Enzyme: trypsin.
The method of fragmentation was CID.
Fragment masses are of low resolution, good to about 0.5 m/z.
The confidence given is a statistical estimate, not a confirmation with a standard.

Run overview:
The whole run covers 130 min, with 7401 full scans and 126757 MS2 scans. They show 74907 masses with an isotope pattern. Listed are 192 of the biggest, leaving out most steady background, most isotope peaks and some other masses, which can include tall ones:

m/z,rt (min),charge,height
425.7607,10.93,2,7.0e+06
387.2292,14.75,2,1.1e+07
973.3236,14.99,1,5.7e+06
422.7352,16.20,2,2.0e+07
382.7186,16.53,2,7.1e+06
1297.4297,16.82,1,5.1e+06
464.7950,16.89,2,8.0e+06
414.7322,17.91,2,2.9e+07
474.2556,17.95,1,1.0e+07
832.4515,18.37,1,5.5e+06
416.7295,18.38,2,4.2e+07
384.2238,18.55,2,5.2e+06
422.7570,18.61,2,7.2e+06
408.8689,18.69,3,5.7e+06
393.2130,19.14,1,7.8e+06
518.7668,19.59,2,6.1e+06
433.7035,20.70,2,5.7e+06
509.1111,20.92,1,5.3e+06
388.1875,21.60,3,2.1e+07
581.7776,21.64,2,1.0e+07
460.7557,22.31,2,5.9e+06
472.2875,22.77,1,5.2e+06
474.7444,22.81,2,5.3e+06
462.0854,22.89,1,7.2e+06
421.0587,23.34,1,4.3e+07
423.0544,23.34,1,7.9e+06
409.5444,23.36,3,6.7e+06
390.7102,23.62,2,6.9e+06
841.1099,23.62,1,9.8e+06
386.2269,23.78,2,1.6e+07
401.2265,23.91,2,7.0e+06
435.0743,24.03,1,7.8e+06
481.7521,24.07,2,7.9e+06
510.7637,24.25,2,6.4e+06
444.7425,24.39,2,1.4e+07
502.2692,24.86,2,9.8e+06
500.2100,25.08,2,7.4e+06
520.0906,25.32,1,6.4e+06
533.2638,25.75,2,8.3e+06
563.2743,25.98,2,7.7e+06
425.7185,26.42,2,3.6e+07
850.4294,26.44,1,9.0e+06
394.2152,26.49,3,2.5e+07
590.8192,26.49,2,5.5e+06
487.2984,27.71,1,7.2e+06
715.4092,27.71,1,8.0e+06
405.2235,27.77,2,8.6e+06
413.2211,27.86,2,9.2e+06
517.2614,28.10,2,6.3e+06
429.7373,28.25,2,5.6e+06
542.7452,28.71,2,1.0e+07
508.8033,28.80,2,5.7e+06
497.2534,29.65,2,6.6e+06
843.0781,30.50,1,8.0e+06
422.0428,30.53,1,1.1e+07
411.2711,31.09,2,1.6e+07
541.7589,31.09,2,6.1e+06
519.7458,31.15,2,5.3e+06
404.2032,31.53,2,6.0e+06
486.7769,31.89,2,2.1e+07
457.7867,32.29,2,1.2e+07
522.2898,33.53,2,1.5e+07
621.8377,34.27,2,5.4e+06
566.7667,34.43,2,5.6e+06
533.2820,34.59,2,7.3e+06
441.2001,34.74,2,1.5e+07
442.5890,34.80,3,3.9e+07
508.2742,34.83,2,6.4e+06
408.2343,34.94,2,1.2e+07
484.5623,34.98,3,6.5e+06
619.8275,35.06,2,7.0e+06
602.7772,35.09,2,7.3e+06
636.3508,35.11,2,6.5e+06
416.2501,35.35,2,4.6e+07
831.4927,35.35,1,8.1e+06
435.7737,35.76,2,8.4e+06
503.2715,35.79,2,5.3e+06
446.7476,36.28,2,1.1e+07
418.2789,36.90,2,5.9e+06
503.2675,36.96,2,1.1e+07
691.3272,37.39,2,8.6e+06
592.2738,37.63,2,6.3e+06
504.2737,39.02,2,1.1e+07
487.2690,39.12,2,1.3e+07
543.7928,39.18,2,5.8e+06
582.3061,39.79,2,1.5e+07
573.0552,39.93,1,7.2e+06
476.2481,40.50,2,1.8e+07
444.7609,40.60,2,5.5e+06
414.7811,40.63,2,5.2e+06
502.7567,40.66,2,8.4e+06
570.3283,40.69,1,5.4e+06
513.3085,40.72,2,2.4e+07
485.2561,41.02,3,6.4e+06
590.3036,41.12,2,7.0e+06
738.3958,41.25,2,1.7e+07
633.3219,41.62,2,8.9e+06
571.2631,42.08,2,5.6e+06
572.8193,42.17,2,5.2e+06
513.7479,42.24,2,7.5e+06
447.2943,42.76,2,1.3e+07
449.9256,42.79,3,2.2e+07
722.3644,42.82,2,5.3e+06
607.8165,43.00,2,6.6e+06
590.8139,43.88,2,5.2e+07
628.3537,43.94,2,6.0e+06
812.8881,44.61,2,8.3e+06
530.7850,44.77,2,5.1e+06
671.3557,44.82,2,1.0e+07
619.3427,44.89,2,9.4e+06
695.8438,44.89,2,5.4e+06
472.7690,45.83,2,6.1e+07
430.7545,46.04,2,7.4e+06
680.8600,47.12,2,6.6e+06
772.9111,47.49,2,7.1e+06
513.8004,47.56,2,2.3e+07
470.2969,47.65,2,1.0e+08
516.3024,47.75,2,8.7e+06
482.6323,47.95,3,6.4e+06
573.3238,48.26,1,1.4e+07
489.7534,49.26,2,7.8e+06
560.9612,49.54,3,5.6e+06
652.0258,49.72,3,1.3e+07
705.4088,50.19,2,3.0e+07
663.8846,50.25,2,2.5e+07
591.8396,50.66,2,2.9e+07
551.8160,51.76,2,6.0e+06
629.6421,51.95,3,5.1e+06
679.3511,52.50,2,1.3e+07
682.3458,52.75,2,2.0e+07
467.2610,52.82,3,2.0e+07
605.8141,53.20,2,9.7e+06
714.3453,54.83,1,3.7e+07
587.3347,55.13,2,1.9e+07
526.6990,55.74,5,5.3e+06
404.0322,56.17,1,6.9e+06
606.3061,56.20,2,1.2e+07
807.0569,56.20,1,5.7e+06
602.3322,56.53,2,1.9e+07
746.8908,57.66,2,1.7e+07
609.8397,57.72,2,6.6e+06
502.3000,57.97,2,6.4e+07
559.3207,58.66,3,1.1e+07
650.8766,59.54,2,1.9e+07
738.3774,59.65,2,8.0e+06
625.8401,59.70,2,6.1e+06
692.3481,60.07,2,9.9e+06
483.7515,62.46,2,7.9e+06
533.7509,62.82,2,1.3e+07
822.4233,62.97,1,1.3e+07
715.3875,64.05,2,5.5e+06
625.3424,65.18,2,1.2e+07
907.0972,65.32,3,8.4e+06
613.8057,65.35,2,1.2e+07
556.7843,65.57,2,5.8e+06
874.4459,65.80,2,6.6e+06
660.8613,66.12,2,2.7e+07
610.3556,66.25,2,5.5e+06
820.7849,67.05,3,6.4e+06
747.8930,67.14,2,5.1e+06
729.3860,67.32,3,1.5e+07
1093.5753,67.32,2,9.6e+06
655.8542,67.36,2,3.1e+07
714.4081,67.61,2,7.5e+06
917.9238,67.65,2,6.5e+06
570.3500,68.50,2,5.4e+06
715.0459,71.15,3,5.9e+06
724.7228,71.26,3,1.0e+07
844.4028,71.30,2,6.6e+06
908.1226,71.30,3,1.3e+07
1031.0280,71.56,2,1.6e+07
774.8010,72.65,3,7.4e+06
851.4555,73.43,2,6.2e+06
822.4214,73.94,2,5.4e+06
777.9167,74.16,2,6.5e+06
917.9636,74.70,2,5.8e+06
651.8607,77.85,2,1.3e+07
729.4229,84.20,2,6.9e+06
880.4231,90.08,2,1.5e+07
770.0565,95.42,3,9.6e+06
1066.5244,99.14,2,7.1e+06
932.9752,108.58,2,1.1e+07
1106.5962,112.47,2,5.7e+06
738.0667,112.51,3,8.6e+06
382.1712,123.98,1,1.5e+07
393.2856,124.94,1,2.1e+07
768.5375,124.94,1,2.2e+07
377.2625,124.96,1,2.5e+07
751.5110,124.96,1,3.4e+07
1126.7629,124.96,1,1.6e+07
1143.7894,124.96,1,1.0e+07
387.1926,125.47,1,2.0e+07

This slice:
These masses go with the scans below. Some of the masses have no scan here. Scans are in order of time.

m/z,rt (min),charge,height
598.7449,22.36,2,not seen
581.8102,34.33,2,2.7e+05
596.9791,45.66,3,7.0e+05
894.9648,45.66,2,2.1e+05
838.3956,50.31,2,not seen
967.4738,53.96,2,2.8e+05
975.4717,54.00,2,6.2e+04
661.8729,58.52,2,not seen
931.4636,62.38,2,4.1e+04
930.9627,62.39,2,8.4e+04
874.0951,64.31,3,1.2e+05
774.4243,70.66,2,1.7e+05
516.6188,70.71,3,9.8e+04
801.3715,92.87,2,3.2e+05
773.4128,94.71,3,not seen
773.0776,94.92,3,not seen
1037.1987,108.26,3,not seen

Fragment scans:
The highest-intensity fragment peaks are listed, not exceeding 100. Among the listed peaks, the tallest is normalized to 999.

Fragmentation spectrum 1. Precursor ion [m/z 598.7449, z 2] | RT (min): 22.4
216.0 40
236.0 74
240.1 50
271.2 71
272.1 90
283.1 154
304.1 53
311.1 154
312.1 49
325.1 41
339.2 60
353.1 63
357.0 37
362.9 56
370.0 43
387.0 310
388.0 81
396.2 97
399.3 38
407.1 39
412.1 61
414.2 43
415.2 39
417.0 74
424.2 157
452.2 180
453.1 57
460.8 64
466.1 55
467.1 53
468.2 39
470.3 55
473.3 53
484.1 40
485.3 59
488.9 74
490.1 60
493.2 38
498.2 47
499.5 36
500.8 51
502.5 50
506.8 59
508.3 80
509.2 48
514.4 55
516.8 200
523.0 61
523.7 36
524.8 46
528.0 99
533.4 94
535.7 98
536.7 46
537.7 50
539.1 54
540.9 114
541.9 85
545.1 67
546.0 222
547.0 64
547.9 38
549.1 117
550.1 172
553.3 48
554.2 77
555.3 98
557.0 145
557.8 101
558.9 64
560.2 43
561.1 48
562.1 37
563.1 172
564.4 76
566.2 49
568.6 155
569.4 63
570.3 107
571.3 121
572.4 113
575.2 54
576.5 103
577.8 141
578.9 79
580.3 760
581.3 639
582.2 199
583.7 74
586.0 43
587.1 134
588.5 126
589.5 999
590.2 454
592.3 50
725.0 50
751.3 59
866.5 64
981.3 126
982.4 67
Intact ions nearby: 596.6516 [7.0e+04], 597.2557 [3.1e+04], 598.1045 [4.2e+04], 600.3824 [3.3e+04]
Best match: NTDDDQGFER, probability 60%; else something unlisted, probability 40%
Ion assignments: 589.5 prec-H2O²⁺ | 981.3 y8 | 508.3 y4 | 982.4 y8 M+1 | 866.5 y7 | 751.3 y6 | 304.1 y2 | 561.1 b5 | 216.0 b2

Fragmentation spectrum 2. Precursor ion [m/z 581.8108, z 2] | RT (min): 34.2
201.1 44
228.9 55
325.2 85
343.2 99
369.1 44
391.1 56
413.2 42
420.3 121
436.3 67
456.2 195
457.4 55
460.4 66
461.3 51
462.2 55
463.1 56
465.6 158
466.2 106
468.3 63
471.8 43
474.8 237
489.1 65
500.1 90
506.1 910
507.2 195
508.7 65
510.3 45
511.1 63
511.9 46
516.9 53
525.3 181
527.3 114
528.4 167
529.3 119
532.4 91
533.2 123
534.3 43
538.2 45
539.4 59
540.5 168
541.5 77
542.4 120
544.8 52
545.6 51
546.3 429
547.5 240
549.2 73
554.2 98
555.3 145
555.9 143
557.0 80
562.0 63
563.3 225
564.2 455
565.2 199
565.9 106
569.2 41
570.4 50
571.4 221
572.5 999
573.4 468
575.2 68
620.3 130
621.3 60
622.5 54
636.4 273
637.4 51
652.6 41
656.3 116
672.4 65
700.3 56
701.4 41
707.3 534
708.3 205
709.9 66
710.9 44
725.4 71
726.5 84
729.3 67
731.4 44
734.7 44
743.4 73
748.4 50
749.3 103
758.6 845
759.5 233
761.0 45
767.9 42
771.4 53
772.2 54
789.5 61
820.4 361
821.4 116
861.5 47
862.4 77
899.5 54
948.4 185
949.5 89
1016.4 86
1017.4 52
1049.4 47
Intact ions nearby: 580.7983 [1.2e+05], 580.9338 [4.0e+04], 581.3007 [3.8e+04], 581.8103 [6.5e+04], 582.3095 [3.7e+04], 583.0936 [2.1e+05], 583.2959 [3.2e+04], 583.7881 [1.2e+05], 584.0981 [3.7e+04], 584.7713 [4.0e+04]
Best match: ITQIAESC[Carbamidomethyl]LK, probability 99%
Ion assignments: 572.5 prec-H2O²⁺ | 707.3 y6 | 820.4 y7 | 636.4 y5 | 474.8 y8²⁺ | 708.3 y6 M+1 | 507.2 y4 | 456.2 b4 | 948.4 y8 | 525.3 y9²⁺ | 420.3 y3 | 656.3 b6 | 821.4 y7 M+1 | 527.3 b5 | 343.2 b3 | 949.5 y8 M+1 | 1016.4 b9 | 325.2 b3-H2O | 743.4 b7 | 725.4 b7-H2O | 457.4 b4 M+1 | 1017.4 b9 M+1 | 637.4 y5 M+1 | 1049.4 y9 | 510.3 b5-NH3

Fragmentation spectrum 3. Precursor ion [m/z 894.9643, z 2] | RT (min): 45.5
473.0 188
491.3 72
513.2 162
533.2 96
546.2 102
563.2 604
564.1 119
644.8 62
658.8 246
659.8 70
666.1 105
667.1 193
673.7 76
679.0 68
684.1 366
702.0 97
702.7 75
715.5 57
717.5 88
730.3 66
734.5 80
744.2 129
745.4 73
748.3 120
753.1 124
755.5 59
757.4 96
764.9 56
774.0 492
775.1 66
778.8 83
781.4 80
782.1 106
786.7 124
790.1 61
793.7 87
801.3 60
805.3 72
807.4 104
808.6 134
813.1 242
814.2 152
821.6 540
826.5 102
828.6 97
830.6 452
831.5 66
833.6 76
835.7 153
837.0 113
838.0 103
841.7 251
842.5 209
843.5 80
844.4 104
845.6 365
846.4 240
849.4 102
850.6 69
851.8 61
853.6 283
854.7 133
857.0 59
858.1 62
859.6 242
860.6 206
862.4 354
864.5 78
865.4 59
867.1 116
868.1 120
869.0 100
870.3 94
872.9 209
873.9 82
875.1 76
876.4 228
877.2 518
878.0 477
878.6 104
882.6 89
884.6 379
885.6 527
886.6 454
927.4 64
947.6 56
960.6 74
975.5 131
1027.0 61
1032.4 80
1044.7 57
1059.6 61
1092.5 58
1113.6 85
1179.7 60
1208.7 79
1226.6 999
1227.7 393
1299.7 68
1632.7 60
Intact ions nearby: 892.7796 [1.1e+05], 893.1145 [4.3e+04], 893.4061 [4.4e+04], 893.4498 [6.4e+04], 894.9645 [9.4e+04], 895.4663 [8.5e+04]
Best match: RYQDISVLGQRPVEE, probability 99%
Ion assignments: 1226.6 y11 | 563.2 b4 | 821.6 b14²⁺ | 885.6 prec-H2O²⁺ | 1227.7 y11 M+1 | 862.4 b7 | 473.0 y4 | 975.5 b8 | 564.1 b4 M+1 | 844.4 b7-H2O | 546.2 b4-NH3 | 757.4 y6 | 1113.6 y10 | 1032.4 b9 | 1208.7 y11-H2O | 1299.7 b11-NH3 | 927.4 y8 | 1632.7 y14 | 947.6 a8

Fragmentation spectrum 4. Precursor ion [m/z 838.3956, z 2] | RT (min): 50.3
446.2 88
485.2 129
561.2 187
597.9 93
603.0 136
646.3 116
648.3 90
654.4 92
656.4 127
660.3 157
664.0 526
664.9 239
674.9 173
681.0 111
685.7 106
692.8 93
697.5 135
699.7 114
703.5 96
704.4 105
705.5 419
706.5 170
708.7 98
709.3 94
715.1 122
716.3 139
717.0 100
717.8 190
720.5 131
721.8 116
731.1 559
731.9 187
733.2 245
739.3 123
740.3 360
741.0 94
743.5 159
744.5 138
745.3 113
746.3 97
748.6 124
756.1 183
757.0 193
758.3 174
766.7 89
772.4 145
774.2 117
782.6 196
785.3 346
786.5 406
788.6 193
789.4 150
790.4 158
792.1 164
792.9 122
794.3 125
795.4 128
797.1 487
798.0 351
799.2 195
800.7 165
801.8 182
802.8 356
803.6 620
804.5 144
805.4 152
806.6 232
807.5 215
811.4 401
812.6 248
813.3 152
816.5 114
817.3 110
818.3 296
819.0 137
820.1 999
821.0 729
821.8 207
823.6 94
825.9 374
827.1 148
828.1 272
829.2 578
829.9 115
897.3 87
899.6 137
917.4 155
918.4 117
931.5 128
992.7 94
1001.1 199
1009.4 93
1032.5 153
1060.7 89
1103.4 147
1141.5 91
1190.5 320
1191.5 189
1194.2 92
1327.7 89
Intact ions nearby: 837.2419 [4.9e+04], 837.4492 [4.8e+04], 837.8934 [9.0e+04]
Best match: LEEISADGDALDAAER with an M+1 precursor, probability 80%; else something unlisted, probability 20%
Ion assignments: 829.2 prec-H2O²⁺ | 740.3 b7-H2O | 1190.5 y12 | 1191.5 y12 M+1 | 561.2 y5 | 758.3 b7 | 917.4 y9 | 1032.5 y10 | 1103.4 y11 | 485.2 b4 | 918.4 y9 M+1 | 446.2 y4

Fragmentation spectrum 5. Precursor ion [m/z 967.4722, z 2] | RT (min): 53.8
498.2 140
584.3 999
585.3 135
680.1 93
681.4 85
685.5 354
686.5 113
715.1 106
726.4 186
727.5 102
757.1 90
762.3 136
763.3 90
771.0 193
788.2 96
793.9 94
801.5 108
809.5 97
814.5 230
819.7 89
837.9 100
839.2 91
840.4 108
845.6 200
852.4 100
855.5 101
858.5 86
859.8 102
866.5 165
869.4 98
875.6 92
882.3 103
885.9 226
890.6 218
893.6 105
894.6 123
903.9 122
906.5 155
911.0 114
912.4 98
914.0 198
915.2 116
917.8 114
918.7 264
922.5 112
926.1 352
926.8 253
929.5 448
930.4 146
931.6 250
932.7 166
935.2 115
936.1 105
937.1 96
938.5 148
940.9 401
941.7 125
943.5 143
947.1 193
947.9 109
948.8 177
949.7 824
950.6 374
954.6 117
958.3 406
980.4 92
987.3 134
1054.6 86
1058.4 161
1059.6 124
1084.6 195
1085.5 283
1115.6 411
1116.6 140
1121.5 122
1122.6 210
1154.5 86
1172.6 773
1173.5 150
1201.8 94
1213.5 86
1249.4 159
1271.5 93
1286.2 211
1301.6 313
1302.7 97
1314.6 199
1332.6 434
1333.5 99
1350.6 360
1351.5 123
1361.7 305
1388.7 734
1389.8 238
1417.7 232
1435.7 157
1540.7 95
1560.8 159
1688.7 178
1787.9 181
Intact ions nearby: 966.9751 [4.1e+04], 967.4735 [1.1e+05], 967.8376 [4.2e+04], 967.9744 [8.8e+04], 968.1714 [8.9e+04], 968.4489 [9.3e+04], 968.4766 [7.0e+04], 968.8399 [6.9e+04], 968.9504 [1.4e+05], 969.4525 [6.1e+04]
Best match: LMSTLSEGGEDETPLQVK, probability 99%
Ion assignments: 584.3 y5 | 1172.6 y11 | 1388.7 y13 | 929.5 y8 | 1332.6 b13-H2O | 1115.6 y10 | 958.3 prec-H2O²⁺ | 1350.6 b13 | 685.5 y6 | 1301.6 y12 | 1389.8 y13 M+1 | 814.5 y7 | 845.6 y16²⁺ | 1787.9 b17 | 1688.7 b16 | 1560.8 b15 | 1249.4 b12 | 1173.5 y11 M+1 | 930.4 y8 M+1 | 1116.6 y10 M+1 | 762.3 b7 | 585.3 y5 M+1 | 1351.5 b13 M+1 | 911.0 y17²⁺ | 686.5 y6 M+1 | 1333.5 b13-H2O M+1 | 912.4 y8-NH3 | 1302.7 y12 M+1 | 858.5 b9-H2O

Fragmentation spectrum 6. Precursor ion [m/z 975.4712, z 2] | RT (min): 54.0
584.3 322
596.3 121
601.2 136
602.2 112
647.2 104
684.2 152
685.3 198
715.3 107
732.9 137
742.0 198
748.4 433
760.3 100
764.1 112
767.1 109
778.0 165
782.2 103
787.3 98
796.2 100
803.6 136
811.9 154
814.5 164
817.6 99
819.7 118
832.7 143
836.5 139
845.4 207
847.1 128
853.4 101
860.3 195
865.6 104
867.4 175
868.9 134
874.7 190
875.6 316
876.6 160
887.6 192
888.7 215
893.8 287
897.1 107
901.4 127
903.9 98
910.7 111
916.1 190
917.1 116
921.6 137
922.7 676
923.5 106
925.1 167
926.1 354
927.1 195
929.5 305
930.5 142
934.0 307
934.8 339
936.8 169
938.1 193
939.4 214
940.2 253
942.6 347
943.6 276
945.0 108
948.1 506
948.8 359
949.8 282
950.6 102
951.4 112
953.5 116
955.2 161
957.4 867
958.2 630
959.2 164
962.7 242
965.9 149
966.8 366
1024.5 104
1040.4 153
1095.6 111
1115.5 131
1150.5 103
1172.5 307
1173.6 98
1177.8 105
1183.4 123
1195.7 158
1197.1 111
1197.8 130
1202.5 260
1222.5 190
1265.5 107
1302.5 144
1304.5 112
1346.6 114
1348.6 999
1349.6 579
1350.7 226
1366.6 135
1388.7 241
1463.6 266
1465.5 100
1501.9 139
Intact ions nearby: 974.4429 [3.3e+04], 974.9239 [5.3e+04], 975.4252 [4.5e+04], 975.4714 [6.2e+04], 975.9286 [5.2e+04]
Relative to scan 5, this peptide measures about 16.00 Da heavier. The peaks in common include scan 5's y5, y7, y8, y10, y11 and y13. Shifted by that mass: scan 5's b12 to 1265.5.
Best match: LM[Oxidation]STLSEGGEDETPLQVK, probability 99%
Ion assignments: 1348.6 b13-H2O | 1349.6 b13-H2O M+1 | 966.8 prec-H2O²⁺ | 584.3 y5 | 1172.5 y11 | 929.5 y8 | 1463.6 b14 | 1388.7 y13 | 814.5 y7 | 930.5 y8 M+1 | 1115.5 y10 | 1265.5 b12 | 760.3 b7-H2O | 1173.6 y11 M+1

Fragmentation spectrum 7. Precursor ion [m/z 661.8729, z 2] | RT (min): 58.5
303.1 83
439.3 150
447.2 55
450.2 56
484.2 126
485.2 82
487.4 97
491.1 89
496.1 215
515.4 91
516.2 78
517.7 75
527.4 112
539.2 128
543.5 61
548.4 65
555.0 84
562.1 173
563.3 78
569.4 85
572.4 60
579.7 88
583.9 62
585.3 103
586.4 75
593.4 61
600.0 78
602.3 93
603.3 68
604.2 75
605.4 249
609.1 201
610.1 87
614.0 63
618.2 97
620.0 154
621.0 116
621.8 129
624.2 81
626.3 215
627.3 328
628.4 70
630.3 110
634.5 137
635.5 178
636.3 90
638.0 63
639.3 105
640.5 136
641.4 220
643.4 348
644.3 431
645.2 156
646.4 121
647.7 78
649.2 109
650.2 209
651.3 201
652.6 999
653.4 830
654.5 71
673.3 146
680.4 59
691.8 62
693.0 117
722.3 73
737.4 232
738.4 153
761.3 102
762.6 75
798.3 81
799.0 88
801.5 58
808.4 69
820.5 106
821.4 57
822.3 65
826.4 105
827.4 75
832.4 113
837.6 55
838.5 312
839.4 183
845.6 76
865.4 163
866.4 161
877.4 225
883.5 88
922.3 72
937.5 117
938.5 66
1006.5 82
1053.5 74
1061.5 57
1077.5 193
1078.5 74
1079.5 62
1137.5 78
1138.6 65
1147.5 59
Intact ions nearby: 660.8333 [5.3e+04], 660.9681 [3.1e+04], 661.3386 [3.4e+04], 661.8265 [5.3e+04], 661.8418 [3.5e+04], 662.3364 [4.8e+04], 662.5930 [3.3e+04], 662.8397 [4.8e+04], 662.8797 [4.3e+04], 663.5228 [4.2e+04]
Best match: ALSLVTGALGYEK with an M+1 precursor, probability 99%
Ion assignments: 652.6 prec-H2O²⁺ | 838.5 y8 | 737.4 y7 | 496.1 y4 | 839.4 y8 M+1 | 865.4 b10-H2O | 439.3 y3 | 484.2 b5 | 937.5 y9 | 826.4 b9 | 585.3 b6 | 883.5 b10 | 569.4 y11²⁺ | 938.5 y9 M+1 | 680.4 y6

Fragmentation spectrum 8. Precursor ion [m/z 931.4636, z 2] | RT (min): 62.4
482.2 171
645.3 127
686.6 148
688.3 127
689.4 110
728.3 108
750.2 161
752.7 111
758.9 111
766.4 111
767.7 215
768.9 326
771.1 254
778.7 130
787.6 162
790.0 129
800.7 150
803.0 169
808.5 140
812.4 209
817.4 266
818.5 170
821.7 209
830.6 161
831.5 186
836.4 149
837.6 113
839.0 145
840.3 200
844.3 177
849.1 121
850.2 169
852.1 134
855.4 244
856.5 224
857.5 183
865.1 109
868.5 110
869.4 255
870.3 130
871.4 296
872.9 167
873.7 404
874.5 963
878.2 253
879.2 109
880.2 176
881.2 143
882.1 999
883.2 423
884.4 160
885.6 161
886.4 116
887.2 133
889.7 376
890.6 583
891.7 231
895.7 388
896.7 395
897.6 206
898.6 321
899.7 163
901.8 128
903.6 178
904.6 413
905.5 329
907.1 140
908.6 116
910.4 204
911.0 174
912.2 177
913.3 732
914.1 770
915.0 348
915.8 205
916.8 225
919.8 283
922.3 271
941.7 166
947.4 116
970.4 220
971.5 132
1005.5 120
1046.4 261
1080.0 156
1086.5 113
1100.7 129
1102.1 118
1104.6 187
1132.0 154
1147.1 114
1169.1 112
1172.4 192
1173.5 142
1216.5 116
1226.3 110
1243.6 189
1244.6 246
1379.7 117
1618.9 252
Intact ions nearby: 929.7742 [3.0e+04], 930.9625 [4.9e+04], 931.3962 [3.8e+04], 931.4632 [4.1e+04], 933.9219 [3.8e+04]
Best match: ILVYQASDDPLYSGYR with an M+2 precursor, probability 90%
Ion assignments: 890.6 b8 | 817.4 y14²⁺ | 855.4 y7 | 891.7 b8 M+1 | 970.4 y8 | 1172.4 y10 | 1243.6 y11 | 482.2 y4 | 1173.5 y10 M+1 | 971.5 y8 M+1 | 688.3 b6 | 645.3 y5 | 1005.5 b9

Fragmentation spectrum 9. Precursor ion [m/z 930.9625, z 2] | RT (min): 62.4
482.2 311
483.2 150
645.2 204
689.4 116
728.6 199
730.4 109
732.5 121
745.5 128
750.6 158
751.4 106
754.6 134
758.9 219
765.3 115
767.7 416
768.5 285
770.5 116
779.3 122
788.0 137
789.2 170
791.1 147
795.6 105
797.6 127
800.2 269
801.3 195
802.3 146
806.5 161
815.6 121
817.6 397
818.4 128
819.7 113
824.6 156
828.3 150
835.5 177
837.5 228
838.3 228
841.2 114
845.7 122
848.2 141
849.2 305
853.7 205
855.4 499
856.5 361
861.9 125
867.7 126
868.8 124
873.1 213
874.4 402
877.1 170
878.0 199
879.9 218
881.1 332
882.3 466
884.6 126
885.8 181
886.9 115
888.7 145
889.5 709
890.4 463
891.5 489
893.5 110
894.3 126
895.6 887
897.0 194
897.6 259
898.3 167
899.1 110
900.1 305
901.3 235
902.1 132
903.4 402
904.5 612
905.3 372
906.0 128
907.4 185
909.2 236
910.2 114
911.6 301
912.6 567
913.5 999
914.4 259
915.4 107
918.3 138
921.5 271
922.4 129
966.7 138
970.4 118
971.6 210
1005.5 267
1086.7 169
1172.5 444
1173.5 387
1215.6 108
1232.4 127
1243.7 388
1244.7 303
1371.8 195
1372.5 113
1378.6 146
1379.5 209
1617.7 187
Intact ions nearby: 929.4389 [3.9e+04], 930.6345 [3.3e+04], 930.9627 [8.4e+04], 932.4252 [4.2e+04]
Best match: ILVYQASDDPLYSGYR with an M+1 precursor, probability 99%
Ion assignments: 855.4 y7 | 1172.5 y10 | 767.7 y13²⁺ | 874.4 y15²⁺ | 817.6 y14²⁺ | 1243.7 y11 | 1173.5 y10 M+1 | 482.2 y4 | 1244.7 y11 M+1 | 921.5 prec-H2O²⁺ | 1005.5 b9 | 837.5 y7-H2O | 645.2 y5 | 1378.6 b12 | 970.4 y8 | 1215.6 b11

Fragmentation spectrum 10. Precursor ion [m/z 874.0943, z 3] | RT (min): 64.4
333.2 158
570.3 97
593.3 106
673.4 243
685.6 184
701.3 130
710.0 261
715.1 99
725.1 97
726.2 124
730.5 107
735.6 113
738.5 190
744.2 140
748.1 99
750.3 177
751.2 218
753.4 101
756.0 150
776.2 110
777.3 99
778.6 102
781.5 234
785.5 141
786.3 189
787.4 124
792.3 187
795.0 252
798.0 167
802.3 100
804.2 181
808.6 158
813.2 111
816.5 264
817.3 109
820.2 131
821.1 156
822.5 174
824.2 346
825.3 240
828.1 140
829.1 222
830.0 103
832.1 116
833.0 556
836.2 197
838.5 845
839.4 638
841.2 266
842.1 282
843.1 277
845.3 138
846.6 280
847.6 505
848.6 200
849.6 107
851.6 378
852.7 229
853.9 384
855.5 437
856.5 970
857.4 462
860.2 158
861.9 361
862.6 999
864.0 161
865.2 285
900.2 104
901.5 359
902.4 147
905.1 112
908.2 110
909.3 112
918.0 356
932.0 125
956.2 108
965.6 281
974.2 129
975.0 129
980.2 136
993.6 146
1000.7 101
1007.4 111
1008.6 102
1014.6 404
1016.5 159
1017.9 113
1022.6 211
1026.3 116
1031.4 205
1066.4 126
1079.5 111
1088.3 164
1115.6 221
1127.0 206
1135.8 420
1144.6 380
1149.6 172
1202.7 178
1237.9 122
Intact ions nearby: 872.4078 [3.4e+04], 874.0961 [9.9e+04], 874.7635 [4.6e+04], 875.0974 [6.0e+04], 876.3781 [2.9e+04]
Best match: YC[Carbamidomethyl]PSHC[Carbamidomethyl]ILATNTSTIDLNLIGEK, probability 99%
Ion assignments: 1014.6 y9 | 1144.6 b20²⁺ | 851.6 b15-H2O²⁺ or y16²⁺ | 901.5 y8 | 918.0 b16²⁺ | 673.4 y6 | 1115.6 y10 | 1031.4 b8 or b18²⁺ | 786.3 y7 | 1202.7 y11 | 1088.3 b19²⁺ | 333.2 y3 | 902.4 y8 M+1 | 787.4 y7 M+1 | 1237.9 b22²⁺ | 753.4 b13²⁺

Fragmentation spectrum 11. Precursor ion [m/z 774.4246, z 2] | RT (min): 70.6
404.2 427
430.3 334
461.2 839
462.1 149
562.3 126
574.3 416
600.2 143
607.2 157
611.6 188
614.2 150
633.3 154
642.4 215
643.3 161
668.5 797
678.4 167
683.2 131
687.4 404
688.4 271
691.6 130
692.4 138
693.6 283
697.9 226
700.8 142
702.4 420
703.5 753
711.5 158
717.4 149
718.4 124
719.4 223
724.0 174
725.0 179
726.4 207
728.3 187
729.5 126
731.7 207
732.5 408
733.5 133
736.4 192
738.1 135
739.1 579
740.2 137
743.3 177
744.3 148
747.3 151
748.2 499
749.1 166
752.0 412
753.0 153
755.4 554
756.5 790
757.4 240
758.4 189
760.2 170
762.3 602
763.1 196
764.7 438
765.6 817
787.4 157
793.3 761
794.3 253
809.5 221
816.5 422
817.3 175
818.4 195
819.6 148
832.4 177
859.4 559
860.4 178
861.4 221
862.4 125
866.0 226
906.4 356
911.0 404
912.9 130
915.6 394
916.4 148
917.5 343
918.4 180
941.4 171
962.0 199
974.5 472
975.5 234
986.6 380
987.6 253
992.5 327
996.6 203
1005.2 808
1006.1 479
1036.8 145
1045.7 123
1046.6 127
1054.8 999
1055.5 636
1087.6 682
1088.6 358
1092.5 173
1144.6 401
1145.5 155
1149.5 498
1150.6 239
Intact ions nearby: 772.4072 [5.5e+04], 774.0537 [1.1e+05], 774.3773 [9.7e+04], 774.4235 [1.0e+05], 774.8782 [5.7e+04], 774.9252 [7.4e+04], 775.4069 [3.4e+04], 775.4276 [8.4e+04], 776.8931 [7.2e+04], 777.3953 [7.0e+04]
Best match: IGDIYAVELIGGATR, probability 99%
Ion assignments: 461.2 y5 | 765.6 prec-H2O²⁺ | 1087.6 b10 | 1149.5 y11 | 974.5 b9 | 404.2 y4 | 816.5 y8 | 574.3 y6 | 732.5 b7 | 687.4 y7 | 1144.6 b11 | 915.6 y9 | 986.6 y10 | 1088.6 b10 M+1 | 987.6 y10 M+1 | 1150.6 y11 M+1 | 975.5 b9 M+1 | 861.4 b8 | 817.3 y8 M+1 | 1145.5 b11 M+1 | 633.3 b6 | 462.1 y5 M+1 | 733.5 b7 M+1 | 562.3 b5 | 862.4 b8 M+1

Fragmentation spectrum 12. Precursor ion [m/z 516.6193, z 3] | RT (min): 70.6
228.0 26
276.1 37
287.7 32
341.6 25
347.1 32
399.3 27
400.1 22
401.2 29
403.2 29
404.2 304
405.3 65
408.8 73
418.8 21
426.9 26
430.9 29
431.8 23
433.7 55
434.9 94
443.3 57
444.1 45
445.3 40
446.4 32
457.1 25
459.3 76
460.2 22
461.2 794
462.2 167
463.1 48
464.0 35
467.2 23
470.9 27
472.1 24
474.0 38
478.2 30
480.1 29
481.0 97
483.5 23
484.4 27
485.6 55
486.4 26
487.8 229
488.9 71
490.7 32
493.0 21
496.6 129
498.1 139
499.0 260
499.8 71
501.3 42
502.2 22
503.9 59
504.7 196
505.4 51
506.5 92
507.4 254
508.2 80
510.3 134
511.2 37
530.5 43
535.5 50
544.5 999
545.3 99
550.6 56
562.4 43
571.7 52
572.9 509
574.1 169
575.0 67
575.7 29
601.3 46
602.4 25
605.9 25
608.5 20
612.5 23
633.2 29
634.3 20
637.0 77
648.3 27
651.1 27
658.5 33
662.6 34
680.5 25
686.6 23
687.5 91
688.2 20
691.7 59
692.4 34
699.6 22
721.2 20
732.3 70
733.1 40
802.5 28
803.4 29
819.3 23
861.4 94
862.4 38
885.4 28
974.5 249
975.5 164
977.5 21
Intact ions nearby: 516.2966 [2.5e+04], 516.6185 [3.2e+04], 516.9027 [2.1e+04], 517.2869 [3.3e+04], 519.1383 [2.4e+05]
Same neutral mass as scan 11, at another charge and at about the same time. Shared peaks include scan 11's b7, b8, b9, y4 and y5.
Best match: IGDIYAVELIGGATR, probability 99%
Ion assignments: 544.5 b10²⁺ | 461.2 y5 | 572.9 b11²⁺ | 404.2 y4 | 974.5 b9 | 487.8 b9²⁺ | 462.2 y5 M+1 | 975.5 b9 M+1 | 861.4 b8 | 687.5 b14²⁺ or y7 | 732.3 b7 | 405.3 y4 M+1 | 733.1 b7 M+1 | 862.4 b8 M+1 | 276.1 y2 | 347.1 y3

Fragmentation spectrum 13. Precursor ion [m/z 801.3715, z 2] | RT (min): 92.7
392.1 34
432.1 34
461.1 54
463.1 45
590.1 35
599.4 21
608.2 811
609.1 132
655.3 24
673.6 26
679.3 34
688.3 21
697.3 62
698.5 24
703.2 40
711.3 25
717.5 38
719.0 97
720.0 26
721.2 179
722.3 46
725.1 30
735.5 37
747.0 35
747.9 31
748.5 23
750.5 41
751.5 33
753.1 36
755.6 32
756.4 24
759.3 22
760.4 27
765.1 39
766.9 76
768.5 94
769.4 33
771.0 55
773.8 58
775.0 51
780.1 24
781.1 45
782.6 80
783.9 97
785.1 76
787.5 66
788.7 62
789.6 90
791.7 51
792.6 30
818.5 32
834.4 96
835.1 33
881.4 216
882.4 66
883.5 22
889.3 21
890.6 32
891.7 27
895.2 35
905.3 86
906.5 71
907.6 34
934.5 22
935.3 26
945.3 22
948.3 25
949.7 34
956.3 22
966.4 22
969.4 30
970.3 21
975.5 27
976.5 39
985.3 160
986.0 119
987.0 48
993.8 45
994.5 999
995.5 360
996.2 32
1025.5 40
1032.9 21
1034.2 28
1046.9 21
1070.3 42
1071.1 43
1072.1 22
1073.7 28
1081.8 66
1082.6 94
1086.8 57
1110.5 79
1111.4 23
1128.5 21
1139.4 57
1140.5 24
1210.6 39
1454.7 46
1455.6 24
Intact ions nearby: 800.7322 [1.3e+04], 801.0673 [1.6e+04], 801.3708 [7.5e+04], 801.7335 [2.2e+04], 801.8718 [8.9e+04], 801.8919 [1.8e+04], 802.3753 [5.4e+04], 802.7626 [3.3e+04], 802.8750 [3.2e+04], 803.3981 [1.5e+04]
Best match: FAPFSFALISEDEE, probability 99%
Ion assignments: 994.5 b9 | 608.2 y5 | 995.5 b9 M+1 | 881.4 b8 | 721.2 y6 | 609.1 y5 M+1 | 834.4 y7 | 768.5 b7 | 905.3 y8 | 882.4 b8 M+1 | 697.3 b6 | 1139.4 y10 | 722.3 y6 M+1 | 463.1 b4 | 976.5 b9-H2O | 1210.6 b11 | 590.1 y5-H2O | 679.3 b6-H2O | 392.1 y3 | 769.4 b7 M+1 | 698.5 b6 M+1 | 1140.5 y10 M+1

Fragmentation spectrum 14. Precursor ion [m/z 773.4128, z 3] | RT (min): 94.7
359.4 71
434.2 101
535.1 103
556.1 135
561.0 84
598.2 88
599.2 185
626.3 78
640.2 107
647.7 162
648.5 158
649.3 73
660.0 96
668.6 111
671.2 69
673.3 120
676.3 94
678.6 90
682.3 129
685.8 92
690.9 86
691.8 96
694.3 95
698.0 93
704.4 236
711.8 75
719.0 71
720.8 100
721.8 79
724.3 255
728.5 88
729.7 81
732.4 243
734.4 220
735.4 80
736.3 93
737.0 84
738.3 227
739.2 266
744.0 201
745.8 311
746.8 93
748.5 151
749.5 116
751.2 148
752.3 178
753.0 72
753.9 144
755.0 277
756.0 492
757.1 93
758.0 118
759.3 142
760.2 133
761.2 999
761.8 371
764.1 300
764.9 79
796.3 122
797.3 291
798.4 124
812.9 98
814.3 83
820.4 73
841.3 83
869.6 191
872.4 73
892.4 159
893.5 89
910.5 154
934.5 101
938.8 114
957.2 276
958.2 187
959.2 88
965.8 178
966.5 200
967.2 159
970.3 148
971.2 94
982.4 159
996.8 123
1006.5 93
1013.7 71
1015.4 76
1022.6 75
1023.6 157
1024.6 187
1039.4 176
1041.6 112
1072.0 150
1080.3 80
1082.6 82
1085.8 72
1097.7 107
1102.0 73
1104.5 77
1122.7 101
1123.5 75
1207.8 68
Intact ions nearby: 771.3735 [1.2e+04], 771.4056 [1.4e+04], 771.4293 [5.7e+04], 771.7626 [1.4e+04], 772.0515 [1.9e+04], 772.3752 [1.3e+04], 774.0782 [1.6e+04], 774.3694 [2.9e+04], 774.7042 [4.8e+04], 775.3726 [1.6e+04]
Best match: ASDLPLSILIVGVGNADFTQMR with an M+1 precursor, probability 99%
Ion assignments: 761.2 b16²⁺ or y14²⁺ | 797.3 y6 or b8 | 704.4 y13²⁺ | 1039.4 y9 | 647.7 y12²⁺ | 982.4 y8 | 1023.6 b10 | 910.5 b9 | 1072.0 b21²⁺ | 682.3 y5 | 668.6 b14²⁺ | 535.1 y4 | 434.2 y3 | 1122.7 b11 | 598.2 y11²⁺ | 1080.3 y20²⁺ | 1022.6 y19²⁺ | 1013.7 y19-H2O²⁺

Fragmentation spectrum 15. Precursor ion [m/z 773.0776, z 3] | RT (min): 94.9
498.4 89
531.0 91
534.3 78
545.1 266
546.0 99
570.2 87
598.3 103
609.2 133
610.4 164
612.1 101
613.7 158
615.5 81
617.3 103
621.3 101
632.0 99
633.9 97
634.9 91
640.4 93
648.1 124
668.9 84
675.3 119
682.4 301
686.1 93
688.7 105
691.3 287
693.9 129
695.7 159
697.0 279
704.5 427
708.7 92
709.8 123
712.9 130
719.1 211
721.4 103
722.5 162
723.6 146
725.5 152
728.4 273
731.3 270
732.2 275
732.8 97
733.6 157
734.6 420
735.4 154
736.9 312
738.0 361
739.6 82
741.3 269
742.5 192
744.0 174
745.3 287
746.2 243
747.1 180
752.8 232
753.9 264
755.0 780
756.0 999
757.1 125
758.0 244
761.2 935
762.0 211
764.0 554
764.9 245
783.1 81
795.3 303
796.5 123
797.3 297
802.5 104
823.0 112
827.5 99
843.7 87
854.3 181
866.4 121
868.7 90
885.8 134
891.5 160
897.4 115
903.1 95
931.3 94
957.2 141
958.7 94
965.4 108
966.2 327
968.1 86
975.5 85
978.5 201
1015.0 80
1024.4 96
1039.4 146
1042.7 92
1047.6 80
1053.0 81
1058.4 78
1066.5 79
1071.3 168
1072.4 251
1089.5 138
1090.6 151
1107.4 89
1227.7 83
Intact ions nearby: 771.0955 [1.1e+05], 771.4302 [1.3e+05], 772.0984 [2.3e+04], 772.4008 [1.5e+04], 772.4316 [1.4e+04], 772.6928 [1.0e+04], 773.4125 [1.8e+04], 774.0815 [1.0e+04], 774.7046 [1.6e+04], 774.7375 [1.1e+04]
Best match: ASDLPLSILIVGVGNADFTQMR, probability 55%; else something unlisted, probability 45%
Ion assignments: 761.2 b16²⁺ or y14²⁺ | 704.5 y13²⁺ | 966.2 y18²⁺ | 682.4 y5 | 797.3 y6 or b8 | 725.5 b15²⁺ | 1039.4 y9 | 598.3 y11²⁺

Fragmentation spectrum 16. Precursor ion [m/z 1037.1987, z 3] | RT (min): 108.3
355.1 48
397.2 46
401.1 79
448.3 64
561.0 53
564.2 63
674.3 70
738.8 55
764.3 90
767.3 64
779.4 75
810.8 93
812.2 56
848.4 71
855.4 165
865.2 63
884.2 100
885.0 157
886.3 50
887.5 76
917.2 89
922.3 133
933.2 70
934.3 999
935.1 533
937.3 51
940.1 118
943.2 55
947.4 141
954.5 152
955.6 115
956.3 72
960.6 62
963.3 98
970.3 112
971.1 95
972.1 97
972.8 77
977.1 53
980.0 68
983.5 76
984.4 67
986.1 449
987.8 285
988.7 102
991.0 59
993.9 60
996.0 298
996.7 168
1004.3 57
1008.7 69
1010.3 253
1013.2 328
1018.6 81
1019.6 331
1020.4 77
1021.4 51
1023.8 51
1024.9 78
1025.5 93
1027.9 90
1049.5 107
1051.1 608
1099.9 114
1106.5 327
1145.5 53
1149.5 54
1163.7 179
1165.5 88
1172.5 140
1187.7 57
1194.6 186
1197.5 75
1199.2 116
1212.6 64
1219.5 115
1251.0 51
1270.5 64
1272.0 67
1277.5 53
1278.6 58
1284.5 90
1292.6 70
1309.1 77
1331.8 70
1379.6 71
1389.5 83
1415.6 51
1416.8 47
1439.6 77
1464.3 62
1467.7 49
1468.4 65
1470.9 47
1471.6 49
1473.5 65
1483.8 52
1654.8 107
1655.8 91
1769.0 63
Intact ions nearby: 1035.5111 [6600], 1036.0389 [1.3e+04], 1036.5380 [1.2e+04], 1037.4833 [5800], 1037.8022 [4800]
Best match: TNYNYTEPTLAANAGLVAALISLADIDTGR with an M+1 precursor, probability 45%; else SRPWKPSDMPGFSLETPPNLRTTLPER, probability 10%; else something unlisted, probability 45%
Ion assignments under the best match: 1013.2 y21²⁺ | 947.4 y9 | 764.3 y15²⁺ | 983.5 b8 | 1197.5 b10 | 933.2 b18²⁺ | 448.3 y4 | 886.3 b7

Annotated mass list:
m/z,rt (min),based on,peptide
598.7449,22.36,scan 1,NTDDDQGFER (uncertain)
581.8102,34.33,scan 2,ITQIAESC[Carbamidomethyl]LK
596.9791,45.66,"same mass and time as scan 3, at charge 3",RYQDISVLGQRPVEE
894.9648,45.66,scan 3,RYQDISVLGQRPVEE
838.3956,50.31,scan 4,LEEISADGDALDAAER with an M+1 precursor (uncertain)
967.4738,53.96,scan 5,LMSTLSEGGEDETPLQVK
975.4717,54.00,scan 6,LM[Oxidation]STLSEGGEDETPLQVK
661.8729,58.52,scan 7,ALSLVTGALGYEK with an M+1 precursor
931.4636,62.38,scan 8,ILVYQASDDPLYSGYR with an M+2 precursor
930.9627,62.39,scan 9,ILVYQASDDPLYSGYR with an M+1 precursor
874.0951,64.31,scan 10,YC[Carbamidomethyl]PSHC[Carbamidomethyl]ILATNTSTIDLNLIGEK
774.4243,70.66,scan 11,IGDIYAVELIGGATR
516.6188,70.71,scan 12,IGDIYAVELIGGATR
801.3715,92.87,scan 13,FAPFSFALISEDEE
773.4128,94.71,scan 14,ASDLPLSILIVGVGNADFTQMR with an M+1 precursor
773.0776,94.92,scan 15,ASDLPLSILIVGVGNADFTQMR (uncertain)
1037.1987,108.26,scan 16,TNYNYTEPTLAANAGLVAALISLADIDTGR with an M+1 precursor (only a guess)